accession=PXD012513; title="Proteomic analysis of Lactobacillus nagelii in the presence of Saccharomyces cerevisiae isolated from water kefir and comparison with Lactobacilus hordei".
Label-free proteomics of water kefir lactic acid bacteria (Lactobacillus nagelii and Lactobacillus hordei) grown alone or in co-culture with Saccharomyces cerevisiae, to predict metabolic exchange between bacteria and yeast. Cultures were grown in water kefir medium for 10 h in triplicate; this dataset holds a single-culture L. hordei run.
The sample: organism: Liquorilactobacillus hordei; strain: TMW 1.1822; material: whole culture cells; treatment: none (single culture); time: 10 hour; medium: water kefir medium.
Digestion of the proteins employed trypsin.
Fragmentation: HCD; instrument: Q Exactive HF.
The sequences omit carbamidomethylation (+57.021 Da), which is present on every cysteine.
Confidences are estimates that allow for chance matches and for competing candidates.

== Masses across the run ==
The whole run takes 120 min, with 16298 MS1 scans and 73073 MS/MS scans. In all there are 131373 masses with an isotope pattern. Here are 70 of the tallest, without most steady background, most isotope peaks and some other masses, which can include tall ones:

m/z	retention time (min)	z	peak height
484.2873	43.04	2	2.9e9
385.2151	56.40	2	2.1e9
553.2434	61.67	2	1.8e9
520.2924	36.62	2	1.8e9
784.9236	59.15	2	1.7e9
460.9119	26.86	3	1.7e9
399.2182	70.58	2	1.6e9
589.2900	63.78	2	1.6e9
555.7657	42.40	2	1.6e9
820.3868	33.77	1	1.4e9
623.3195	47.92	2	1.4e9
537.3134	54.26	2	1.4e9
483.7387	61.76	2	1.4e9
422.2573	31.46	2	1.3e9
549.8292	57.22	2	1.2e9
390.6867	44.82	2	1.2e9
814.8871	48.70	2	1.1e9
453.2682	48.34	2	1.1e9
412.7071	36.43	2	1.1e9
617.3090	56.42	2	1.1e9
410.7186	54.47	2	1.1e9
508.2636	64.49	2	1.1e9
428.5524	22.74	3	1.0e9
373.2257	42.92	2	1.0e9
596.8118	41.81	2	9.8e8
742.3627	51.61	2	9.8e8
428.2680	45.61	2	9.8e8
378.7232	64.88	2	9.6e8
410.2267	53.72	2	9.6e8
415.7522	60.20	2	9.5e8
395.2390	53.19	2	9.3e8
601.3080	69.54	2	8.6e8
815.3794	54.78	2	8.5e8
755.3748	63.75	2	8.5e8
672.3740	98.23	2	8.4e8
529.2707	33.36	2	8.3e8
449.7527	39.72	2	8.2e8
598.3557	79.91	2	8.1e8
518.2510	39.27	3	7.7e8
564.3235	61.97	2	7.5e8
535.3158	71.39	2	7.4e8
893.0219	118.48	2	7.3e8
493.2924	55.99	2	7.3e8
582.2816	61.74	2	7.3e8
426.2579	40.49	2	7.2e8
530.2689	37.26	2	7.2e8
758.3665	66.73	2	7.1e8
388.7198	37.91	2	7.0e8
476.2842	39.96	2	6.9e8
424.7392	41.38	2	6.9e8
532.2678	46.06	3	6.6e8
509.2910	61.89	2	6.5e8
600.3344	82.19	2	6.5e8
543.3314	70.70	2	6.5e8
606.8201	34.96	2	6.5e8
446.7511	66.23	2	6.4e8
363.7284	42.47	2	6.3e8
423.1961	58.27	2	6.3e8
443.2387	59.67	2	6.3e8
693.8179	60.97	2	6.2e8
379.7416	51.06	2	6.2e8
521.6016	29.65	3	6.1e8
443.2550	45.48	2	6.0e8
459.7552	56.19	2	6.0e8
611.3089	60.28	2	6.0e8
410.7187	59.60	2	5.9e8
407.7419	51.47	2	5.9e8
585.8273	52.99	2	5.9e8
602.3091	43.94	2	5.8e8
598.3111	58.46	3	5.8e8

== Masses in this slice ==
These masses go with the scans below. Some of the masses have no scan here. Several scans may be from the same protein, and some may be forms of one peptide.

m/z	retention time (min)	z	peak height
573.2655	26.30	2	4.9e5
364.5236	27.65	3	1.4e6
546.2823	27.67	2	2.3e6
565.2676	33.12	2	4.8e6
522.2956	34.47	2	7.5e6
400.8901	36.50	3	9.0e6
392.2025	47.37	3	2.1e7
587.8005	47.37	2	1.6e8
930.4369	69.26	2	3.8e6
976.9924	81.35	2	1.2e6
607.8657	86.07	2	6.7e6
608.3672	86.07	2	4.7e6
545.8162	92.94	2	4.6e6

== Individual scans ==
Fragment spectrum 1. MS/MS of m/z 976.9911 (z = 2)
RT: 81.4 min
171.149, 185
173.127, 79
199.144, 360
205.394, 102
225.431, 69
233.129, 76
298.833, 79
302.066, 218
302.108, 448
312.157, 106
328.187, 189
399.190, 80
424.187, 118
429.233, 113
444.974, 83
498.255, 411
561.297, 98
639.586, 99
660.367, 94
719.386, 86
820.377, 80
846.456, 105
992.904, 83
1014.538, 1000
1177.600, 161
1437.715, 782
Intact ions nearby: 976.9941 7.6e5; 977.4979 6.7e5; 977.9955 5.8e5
Matches:
1. VVETSPYYPAWVQNTAK	0.99
Peaks accounted for: 561.297 (y5); 660.367 (y6 +V); 846.456 (y7 +W); 1014.538 (y9 +PA); 1177.600 (y10 +Y); 1437.715 (y12 +PY); 199.144 (b2 +VV); 328.187 (b3 +E); 429.233 (b4 +T); 498.255 (b5-H2O); 171.149 (a2); 424.187 (internal PYY)

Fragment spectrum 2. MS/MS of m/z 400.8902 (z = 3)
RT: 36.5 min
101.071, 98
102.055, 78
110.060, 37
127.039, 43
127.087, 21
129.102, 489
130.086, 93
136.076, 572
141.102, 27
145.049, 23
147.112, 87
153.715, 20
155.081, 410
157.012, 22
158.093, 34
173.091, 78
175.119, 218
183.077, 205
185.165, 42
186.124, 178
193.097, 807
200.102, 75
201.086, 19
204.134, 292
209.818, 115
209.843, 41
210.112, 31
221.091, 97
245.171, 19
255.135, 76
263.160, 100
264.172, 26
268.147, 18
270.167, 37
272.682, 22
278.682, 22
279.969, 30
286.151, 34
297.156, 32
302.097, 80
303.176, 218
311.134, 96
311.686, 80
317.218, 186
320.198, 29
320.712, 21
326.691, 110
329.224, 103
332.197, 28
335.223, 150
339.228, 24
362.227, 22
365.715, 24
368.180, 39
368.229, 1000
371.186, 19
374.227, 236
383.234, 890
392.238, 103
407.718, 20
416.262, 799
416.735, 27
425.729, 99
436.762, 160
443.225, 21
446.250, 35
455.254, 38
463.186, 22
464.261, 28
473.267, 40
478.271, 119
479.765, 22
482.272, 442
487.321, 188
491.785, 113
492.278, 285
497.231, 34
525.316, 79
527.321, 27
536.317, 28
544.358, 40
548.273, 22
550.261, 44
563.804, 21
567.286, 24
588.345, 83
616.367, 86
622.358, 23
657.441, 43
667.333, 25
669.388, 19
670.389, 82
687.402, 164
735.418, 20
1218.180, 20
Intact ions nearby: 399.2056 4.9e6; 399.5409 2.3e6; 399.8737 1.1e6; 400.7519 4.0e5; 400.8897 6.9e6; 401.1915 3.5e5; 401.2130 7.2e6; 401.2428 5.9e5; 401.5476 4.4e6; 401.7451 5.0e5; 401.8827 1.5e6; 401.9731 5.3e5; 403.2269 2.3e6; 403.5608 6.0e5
Matches:
1. EAQGKAEGLLGK	0.99
Peaks accounted for: 147.112 (y1 +K); 204.134 (y2 +G); 317.218 (y3 +L); 487.321 (y5 +GL); 616.367 (y6 +E); 687.402 (y7 +A); 436.762 (y9 2+ +GK); 536.317 (y11 2+ +AQ); 201.086 (b2 +EA); 129.102 (y1-H2O); 130.086 (y1-NH3); 186.124 (y2-H2O); 669.388 (y7-H2O); 491.785 (y10-H2O 2+); 492.278 (y10-NH3 2+); 183.077 (b2-H2O); 311.134 (b3-H2O); 497.231 (b5-NH3); 567.286 (b6-H2O); 102.055 (a1); 173.091 (a2); 101.071 (imm Q)

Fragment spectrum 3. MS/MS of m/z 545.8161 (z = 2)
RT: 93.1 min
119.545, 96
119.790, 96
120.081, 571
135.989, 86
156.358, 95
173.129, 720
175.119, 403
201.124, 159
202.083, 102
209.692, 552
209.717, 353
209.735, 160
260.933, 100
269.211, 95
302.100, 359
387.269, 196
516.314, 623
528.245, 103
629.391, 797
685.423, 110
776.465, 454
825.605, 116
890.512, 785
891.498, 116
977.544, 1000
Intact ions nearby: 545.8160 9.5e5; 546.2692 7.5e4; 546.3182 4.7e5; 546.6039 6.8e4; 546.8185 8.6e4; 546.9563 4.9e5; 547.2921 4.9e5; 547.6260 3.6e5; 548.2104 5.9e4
Matches:
1. ISNFLEIVR	0.99
Peaks accounted for: 175.119 (y1 +R); 387.269 (y3 +IV); 516.314 (y4 +E); 629.391 (y5 +L); 776.465 (y6 +F); 890.512 (y7 +N); 977.544 (y8 +S); 201.124 (b2 +IS); 173.129 (a2); 202.083 (internal SN); 120.081 (imm F)

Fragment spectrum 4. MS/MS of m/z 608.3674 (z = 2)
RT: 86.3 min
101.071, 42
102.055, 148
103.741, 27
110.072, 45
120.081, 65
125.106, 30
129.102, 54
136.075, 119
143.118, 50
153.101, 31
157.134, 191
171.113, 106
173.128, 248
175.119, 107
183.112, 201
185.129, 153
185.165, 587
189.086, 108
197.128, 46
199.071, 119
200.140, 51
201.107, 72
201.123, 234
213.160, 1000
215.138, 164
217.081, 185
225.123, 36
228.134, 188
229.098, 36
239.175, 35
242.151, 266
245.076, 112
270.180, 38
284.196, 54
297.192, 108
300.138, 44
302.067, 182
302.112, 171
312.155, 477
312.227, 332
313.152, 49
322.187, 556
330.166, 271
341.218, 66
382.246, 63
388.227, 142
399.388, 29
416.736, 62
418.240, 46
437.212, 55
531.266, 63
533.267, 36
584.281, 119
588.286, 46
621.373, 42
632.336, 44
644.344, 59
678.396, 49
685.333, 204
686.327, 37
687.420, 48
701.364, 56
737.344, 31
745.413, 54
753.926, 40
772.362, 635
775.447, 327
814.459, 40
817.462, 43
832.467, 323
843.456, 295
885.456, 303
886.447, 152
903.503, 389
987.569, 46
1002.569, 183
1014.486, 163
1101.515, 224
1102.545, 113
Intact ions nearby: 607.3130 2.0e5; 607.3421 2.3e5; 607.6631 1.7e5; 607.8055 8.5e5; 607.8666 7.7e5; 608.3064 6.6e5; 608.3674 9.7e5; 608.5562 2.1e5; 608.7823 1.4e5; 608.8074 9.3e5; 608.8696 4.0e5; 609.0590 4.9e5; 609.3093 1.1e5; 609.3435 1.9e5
Matches:
1. VLVAGPGPAAHLI with an M+1 precursor	0.99
Peaks accounted for: 382.246 (y3 +HLI); 621.373 (y6 +PAA); 678.396 (y7 +G); 775.447 (y8 +P); 388.227 (y8 2+); 832.467 (y9 +G); 416.736 (y9 2+); 903.503 (y10 +A); 1002.569 (y11 +V); 213.160 (b2 +VL); 312.227 (b3 +V); 185.165 (a2); 228.134 (internal VAG); 284.196 (internal LVA); 322.187 (internal AHL); 341.218 (internal LVAG); 531.266 (internal PGPAAH); 110.072 (imm H)

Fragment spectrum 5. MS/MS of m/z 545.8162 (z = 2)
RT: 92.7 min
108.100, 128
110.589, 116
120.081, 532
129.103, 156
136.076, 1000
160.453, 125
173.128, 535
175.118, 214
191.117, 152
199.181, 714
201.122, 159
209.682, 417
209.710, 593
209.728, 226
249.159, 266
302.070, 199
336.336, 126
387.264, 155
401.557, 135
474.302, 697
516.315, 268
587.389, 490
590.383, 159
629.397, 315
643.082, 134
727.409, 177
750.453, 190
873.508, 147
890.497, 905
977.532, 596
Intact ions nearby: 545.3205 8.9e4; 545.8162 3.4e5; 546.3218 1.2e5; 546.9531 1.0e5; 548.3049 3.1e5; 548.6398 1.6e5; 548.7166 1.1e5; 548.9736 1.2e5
The same precursor as scan 3 and at about the same time. Recurring here: scan 3's b2, y1, y3, y4, y5, y7 and y8.
Matches:
1. ISNFLEIVR	0.99
Peaks accounted for: 175.118 (y1 +R); 387.264 (y3 +IV); 516.315 (y4 +E); 629.397 (y5 +L); 890.497 (y7 +NF); 977.532 (y8 +S); 201.122 (b2 +IS); 173.128 (a2); 120.081 (imm F)

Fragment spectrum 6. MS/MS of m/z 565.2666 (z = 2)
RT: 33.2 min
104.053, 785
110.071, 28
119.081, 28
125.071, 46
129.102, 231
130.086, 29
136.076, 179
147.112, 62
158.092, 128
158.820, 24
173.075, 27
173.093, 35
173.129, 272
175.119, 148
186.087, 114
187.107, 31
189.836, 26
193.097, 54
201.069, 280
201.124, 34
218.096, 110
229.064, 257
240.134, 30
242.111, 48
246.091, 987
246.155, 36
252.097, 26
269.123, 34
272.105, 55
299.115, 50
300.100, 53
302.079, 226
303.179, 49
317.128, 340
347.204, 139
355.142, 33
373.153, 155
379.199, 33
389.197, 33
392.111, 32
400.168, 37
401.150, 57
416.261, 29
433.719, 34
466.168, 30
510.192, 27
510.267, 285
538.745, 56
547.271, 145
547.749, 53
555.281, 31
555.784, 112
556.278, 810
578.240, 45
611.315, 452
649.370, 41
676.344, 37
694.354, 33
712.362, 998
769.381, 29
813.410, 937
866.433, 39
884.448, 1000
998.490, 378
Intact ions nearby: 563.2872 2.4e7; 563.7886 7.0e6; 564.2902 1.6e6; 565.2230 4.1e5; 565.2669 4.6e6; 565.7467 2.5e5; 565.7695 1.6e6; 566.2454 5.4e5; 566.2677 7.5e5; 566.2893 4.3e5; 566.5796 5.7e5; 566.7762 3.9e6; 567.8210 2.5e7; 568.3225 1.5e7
Matches:
1. MNATTTYTAR	0.99
Peaks accounted for: 175.119 (y1 +R); 246.155 (y2 +A); 347.204 (y3 +T); 510.267 (y4 +Y); 611.315 (y5 +T); 712.362 (y6 +T); 813.410 (y7 +T); 884.448 (y8 +A); 998.490 (y9 +N); 246.091 (b2 +MN); 317.128 (b3 +A); 158.092 (y1-NH3); 694.354 (y6-H2O); 866.433 (y8-H2O); 433.719 (y8-H2O 2+); 229.064 (b2-NH3); 299.115 (b3-H2O); 300.100 (b3-NH3); 400.168 (b4-H2O); 401.150 (b4-NH3); 218.096 (a2); 173.093 (internal AT); 186.087 (internal NA); 104.053 (imm M); 136.076 (imm Y)

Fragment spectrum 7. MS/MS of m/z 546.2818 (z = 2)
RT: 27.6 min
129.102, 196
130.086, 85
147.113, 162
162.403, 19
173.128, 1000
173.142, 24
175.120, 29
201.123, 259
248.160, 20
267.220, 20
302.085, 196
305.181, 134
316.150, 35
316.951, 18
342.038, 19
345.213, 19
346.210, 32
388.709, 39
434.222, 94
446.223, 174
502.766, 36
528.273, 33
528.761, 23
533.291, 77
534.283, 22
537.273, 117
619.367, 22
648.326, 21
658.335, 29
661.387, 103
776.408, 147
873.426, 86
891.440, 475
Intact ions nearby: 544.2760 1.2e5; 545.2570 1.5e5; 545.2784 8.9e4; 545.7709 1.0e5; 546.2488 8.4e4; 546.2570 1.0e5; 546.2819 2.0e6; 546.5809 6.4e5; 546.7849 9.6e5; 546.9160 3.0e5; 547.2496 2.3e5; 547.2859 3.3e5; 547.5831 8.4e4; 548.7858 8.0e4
Matches:
1. SLN(deam)DKVEGTK	0.99
Peaks accounted for: 147.113 (y1 +K); 248.160 (y2 +T); 305.181 (y3 +G); 434.222 (y4 +E); 533.291 (y5 +V); 661.387 (y6 +K); 776.408 (y7 +D); 388.709 (y7 2+); 891.440 (y8 +N(deam)); 446.223 (y8 2+); 502.766 (y9 2+ +L); 201.123 (b2 +SL); 316.150 (b3 +N(deam)); 658.335 (b6 +DKV); 129.102 (y1-H2O); 130.086 (y1-NH3); 873.426 (y8-H2O); 173.128 (a2); 537.273 (parent-H2O 2+)

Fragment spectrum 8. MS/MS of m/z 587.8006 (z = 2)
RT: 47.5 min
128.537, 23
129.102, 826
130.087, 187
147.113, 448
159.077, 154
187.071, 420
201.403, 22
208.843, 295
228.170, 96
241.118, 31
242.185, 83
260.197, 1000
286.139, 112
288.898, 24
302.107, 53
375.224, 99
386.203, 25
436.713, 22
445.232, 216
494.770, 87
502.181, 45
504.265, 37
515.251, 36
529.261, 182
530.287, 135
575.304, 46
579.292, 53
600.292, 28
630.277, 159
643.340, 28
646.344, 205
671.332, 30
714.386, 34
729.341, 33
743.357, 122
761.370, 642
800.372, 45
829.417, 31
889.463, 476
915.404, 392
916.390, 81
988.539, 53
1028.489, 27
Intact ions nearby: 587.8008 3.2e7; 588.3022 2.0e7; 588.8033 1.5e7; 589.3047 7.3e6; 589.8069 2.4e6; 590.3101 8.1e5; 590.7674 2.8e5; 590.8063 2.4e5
Matches:
1. DAVKDAAEDLK	0.99
Peaks accounted for: 147.113 (y1 +K); 260.197 (y2 +L); 375.224 (y3 +D); 504.265 (y4 +E); 575.304 (y5 +A); 646.344 (y6 +A); 761.370 (y7 +D); 889.463 (y8 +K); 445.232 (y8 2+); 988.539 (y9 +V); 494.770 (y9 2+); 530.287 (y10 2+ +A); 187.071 (b2 +DA); 286.139 (b3 +V); 529.261 (b5 +KD); 600.292 (b6 +A); 671.332 (b7 +A); 800.372 (b8 +E); 915.404 (b9 +D); 1028.489 (b10 +L); 129.102 (y1-H2O); 130.087 (y1-NH3); 242.185 (y2-H2O); 743.357 (y7-H2O); 159.077 (a2); 643.340 (a7); 579.292 (parent-NH3 2+); 228.170 (internal VK); 386.203 (internal KDAA)

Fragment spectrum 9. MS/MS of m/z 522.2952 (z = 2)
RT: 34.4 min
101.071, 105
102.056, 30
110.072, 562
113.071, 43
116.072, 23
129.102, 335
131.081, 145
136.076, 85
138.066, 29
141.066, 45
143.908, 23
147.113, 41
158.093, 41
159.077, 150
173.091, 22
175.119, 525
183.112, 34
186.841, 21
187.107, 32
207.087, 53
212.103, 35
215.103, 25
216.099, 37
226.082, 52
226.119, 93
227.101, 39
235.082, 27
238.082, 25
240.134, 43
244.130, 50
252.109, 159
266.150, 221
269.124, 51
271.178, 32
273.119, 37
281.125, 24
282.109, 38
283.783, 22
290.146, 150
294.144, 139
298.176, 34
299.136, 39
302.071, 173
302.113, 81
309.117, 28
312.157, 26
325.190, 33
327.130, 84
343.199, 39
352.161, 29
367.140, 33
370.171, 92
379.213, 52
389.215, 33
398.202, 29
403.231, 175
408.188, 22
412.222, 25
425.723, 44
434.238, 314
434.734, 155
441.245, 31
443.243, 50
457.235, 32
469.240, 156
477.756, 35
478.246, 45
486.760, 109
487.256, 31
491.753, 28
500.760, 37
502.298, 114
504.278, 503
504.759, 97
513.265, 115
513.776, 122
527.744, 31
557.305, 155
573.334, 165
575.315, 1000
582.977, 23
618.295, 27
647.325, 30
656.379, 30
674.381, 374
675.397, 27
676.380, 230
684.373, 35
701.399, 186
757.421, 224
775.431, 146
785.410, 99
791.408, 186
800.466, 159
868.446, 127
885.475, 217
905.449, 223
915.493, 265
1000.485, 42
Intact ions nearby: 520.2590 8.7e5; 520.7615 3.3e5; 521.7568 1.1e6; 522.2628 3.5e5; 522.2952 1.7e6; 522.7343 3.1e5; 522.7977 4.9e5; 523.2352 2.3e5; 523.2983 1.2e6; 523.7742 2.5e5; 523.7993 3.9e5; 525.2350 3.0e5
Matches:
1. KDVQAIVDR	0.99
Peaks accounted for: 175.119 (y1 +R); 290.146 (y2 +D); 389.215 (y3 +V); 502.298 (y4 +I); 573.334 (y5 +A); 701.399 (y6 +Q); 800.466 (y7 +V); 915.493 (y8 +D); 244.130 (b2 +KD); 343.199 (b3 +V); 158.093 (y1-NH3); 273.119 (y2-NH3); 684.373 (y6-NH3); 226.119 (b2-H2O); 227.101 (b2-NH3); 325.190 (b3-H2O); 101.071 (imm Q)

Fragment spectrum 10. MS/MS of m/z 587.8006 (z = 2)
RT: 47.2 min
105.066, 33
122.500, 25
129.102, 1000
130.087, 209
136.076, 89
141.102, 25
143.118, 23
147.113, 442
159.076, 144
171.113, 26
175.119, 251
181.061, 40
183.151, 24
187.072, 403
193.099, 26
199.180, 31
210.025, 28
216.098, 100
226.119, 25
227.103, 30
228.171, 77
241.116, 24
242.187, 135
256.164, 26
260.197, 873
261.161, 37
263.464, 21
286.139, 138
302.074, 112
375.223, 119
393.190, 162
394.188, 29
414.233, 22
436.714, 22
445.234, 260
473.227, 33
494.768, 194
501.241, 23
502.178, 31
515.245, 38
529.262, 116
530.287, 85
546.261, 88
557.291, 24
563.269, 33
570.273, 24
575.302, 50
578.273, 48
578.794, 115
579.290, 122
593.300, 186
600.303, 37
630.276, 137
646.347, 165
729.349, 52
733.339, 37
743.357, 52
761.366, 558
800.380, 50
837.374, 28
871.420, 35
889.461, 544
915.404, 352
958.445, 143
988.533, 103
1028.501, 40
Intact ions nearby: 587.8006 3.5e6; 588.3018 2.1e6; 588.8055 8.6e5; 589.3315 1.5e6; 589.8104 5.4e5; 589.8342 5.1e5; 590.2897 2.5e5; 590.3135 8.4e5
Same precursor as scan 8 and at about the same time. Recurring here: scan 8's y5, y6, y7, y8, y8 2+, y9, y9 2+ and y10 2+.
Matches:
1. DAVKDAAEDLK	0.99
Peaks accounted for: 147.113 (y1 +K); 260.197 (y2 +L); 375.223 (y3 +D); 575.302 (y5 +AE); 646.347 (y6 +A); 761.366 (y7 +D); 889.461 (y8 +K); 445.234 (y8 2+); 988.533 (y9 +V); 494.768 (y9 2+); 530.287 (y10 2+ +A); 187.072 (b2 +DA); 286.139 (b3 +V); 414.233 (b4 +K); 529.262 (b5 +D); 600.303 (b6 +A); 800.380 (b8 +AE); 915.404 (b9 +D); 129.102 (y1-H2O); 130.087 (y1-NH3); 242.187 (y2-H2O); 557.291 (y5-H2O); 743.357 (y7-H2O); 159.076 (a2); 578.794 (parent-H2O 2+); 579.290 (parent-NH3 2+); 143.118 (internal AV-CO); 171.113 (internal AV); 228.171 (internal VK)

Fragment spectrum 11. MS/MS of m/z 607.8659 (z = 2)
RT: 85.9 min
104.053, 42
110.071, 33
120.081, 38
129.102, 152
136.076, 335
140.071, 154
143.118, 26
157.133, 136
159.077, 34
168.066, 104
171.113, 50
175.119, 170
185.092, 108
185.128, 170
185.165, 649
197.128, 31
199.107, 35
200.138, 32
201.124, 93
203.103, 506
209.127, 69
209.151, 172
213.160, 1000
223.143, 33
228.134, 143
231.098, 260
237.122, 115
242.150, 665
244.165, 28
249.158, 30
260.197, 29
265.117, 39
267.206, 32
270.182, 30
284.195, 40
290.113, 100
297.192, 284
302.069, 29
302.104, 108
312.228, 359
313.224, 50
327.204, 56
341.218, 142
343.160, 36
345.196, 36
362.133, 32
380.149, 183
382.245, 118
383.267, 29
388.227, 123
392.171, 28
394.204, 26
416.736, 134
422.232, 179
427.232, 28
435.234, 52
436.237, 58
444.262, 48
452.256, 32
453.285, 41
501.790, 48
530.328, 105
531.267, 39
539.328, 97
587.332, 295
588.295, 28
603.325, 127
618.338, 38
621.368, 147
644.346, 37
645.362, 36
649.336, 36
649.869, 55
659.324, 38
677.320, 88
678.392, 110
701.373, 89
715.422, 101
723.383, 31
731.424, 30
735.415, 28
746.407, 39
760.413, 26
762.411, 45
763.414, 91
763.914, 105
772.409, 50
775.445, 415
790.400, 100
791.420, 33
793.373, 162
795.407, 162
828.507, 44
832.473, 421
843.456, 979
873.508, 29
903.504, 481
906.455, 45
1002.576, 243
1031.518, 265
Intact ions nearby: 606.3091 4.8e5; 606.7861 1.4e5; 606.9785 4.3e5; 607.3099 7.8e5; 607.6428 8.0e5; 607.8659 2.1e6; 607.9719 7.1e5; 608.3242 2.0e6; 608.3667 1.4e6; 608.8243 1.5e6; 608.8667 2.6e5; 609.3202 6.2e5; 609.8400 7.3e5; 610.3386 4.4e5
Matches:
1. VLVAGPGPAAHLI	0.99
Peaks accounted for: 382.245 (y3 +HLI); 453.285 (y4 +A); 621.368 (y6 +PA); 678.392 (y7 +G); 775.445 (y8 +P); 388.227 (y8 2+); 832.473 (y9 +G); 416.736 (y9 2+); 903.504 (y10 +A); 452.256 (y10 2+); 1002.576 (y11 +V); 501.790 (y11 2+); 213.160 (b2 +VL); 312.228 (b3 +V); 383.267 (b4 +A); 185.165 (a2); 228.134 (internal VAG); 284.195 (internal LVA); 341.218 (internal LVAG); 531.267 (internal PGPAAH); 110.071 (imm H)

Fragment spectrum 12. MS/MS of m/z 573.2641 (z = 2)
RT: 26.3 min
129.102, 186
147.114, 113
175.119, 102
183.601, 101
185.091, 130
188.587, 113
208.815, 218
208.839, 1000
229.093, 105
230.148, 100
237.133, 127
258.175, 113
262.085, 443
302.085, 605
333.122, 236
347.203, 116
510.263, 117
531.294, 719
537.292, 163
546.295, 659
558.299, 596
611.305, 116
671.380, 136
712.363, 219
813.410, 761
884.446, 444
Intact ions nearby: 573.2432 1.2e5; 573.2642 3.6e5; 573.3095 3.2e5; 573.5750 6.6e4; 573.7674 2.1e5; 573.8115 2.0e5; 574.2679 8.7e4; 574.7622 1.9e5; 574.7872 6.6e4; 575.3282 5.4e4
Compared with scan 6, this peptide measures about 15.99 Da heavier. Recurring here: scan 6's y1, y3, y4, y6, y7 and y8. Shifted by that mass: that scan's b2 to 262.085, b3 to 333.122.
Matches:
1. M(ox)NATTTYTAR	0.99
Peaks accounted for: 175.119 (y1 +R); 347.203 (y3 +TA); 510.263 (y4 +Y); 712.363 (y6 +TT); 813.410 (y7 +T); 884.446 (y8 +A); 262.085 (b2 +M(ox)N); 333.122 (b3 +A)

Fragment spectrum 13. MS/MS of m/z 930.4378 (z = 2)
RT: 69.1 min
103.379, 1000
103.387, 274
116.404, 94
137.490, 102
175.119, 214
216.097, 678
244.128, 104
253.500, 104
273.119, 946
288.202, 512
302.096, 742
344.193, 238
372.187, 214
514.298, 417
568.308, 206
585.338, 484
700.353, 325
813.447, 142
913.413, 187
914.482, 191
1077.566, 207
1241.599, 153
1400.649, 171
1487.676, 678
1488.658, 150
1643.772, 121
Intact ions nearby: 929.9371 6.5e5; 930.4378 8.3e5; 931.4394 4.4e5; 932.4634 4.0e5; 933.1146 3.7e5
Matches:
1. SQGVSCYYTLDAGPNVK with an M+1 precursor	0.99
Peaks accounted for: 514.298 (y5); 585.338 (y6 +A); 700.353 (y7 +D); 813.447 (y8 +L); 914.482 (y9 +T); 1077.566 (y10 +Y); 1400.649 (y12 +CY); 1487.676 (y13 +S); 1643.772 (y15 +GV); 216.097 (b2 +SQ); 273.119 (b3 +G); 372.187 (b4 +V); 568.308 (y6-NH3); 344.193 (a4); 244.128 (internal GVS)

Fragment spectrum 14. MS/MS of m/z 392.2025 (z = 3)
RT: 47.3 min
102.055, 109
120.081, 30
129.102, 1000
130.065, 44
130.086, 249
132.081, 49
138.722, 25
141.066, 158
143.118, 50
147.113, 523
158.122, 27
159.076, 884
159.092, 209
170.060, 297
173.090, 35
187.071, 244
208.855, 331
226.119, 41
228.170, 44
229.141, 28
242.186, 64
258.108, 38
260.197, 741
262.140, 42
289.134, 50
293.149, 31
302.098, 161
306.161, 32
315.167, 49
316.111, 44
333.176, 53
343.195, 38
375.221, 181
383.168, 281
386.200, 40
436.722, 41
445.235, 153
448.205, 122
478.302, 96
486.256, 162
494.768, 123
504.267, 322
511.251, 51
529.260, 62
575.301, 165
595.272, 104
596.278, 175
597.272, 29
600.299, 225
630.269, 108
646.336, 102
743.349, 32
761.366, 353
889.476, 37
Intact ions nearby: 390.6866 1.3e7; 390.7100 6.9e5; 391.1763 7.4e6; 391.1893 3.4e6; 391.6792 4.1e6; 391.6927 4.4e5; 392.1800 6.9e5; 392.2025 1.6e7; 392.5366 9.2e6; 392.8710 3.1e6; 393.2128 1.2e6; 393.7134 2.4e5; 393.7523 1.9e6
Same neutral mass as scan 8, at another charge and at about the same time. Shared peaks include that scan's y2, y3, y4, y5, y6, y7, y8 2+ and y9 2+.
Matches:
1. DAVKDAAEDLK	0.99
Peaks accounted for: 147.113 (y1 +K); 260.197 (y2 +L); 375.221 (y3 +D); 504.267 (y4 +E); 575.301 (y5 +A); 646.336 (y6 +A); 761.366 (y7 +D); 445.235 (y8 2+ +K); 494.768 (y9 2+ +V); 187.071 (b2 +DA); 529.260 (b5 +VKD); 600.299 (b6 +A); 129.102 (y1-H2O); 130.086 (y1-NH3); 242.186 (y2-H2O); 486.256 (y4-H2O); 743.349 (y7-H2O); 436.722 (y8-NH3 2+); 511.251 (b5-H2O); 159.076 (a2); 386.200 (parent-H2O 3+); 228.170 (internal VK); 258.108 (internal DAA); 315.167 (internal KDA); 343.195 (internal VKD); 102.055 (imm E)

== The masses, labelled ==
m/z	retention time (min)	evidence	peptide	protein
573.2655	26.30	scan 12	M(ox)NATTTYTAR	diphosphomevalonate decarboxylase (A0A3Q8C9C1)
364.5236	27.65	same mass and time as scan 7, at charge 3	SLN(deam)DKVEGTK	CsbD-like domain-containing protein (A0A3S6QRC4)
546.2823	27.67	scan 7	SLN(deam)DKVEGTK	CsbD-like domain-containing protein (A0A3S6QRC4)
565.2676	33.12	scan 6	MNATTTYTAR	diphosphomevalonate decarboxylase (A0A3Q8C9C1)
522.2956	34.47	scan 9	KDVQAIVDR	diphosphomevalonate decarboxylase (A0A3Q8C9C1)
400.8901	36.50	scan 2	EAQGKAEGLLGK	CsbD-like domain-containing protein (A0A3S6QRC4)
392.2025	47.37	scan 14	DAVKDAAEDLK	CsbD-like domain-containing protein (A0A3S6QRC4)
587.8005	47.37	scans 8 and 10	DAVKDAAEDLK	CsbD-like domain-containing protein (A0A3S6QRC4)
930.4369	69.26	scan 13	SQGVSCYYTLDAGPNVK with an M+1 precursor	diphosphomevalonate decarboxylase (A0A3Q8C9C1)
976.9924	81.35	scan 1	VVETSPYYPAWVQNTAK	diphosphomevalonate decarboxylase (A0A3Q8C9C1)
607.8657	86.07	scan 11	VLVAGPGPAAHLI	diphosphomevalonate decarboxylase (A0A3Q8C9C1)
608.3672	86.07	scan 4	VLVAGPGPAAHLI with an M+1 precursor	diphosphomevalonate decarboxylase (A0A3Q8C9C1)
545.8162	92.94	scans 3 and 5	ISNFLEIVR	diphosphomevalonate decarboxylase (A0A3Q8C9C1)

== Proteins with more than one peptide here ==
- Scans 1, 3, 4, 5, 6, 9, 11, 12 and 13: 6 peptides of diphosphomevalonate decarboxylase (BSQ49_04785, A0A3Q8C9C1, Liquorilactobacillus hordei). These scans cover residues 1-10, 72-80, 197-213, 271-287, 293-301 and 311-323 of its 323 residues.
- Scans 2, 7, 8, 10 and 14: 3 peptides of CsbD-like domain-containing protein (BSQ49_00795, A0A3S6QRC4, Liquorilactobacillus hordei). These scans cover residues 2-11, 32-43 and 53-63 of its 68 residues.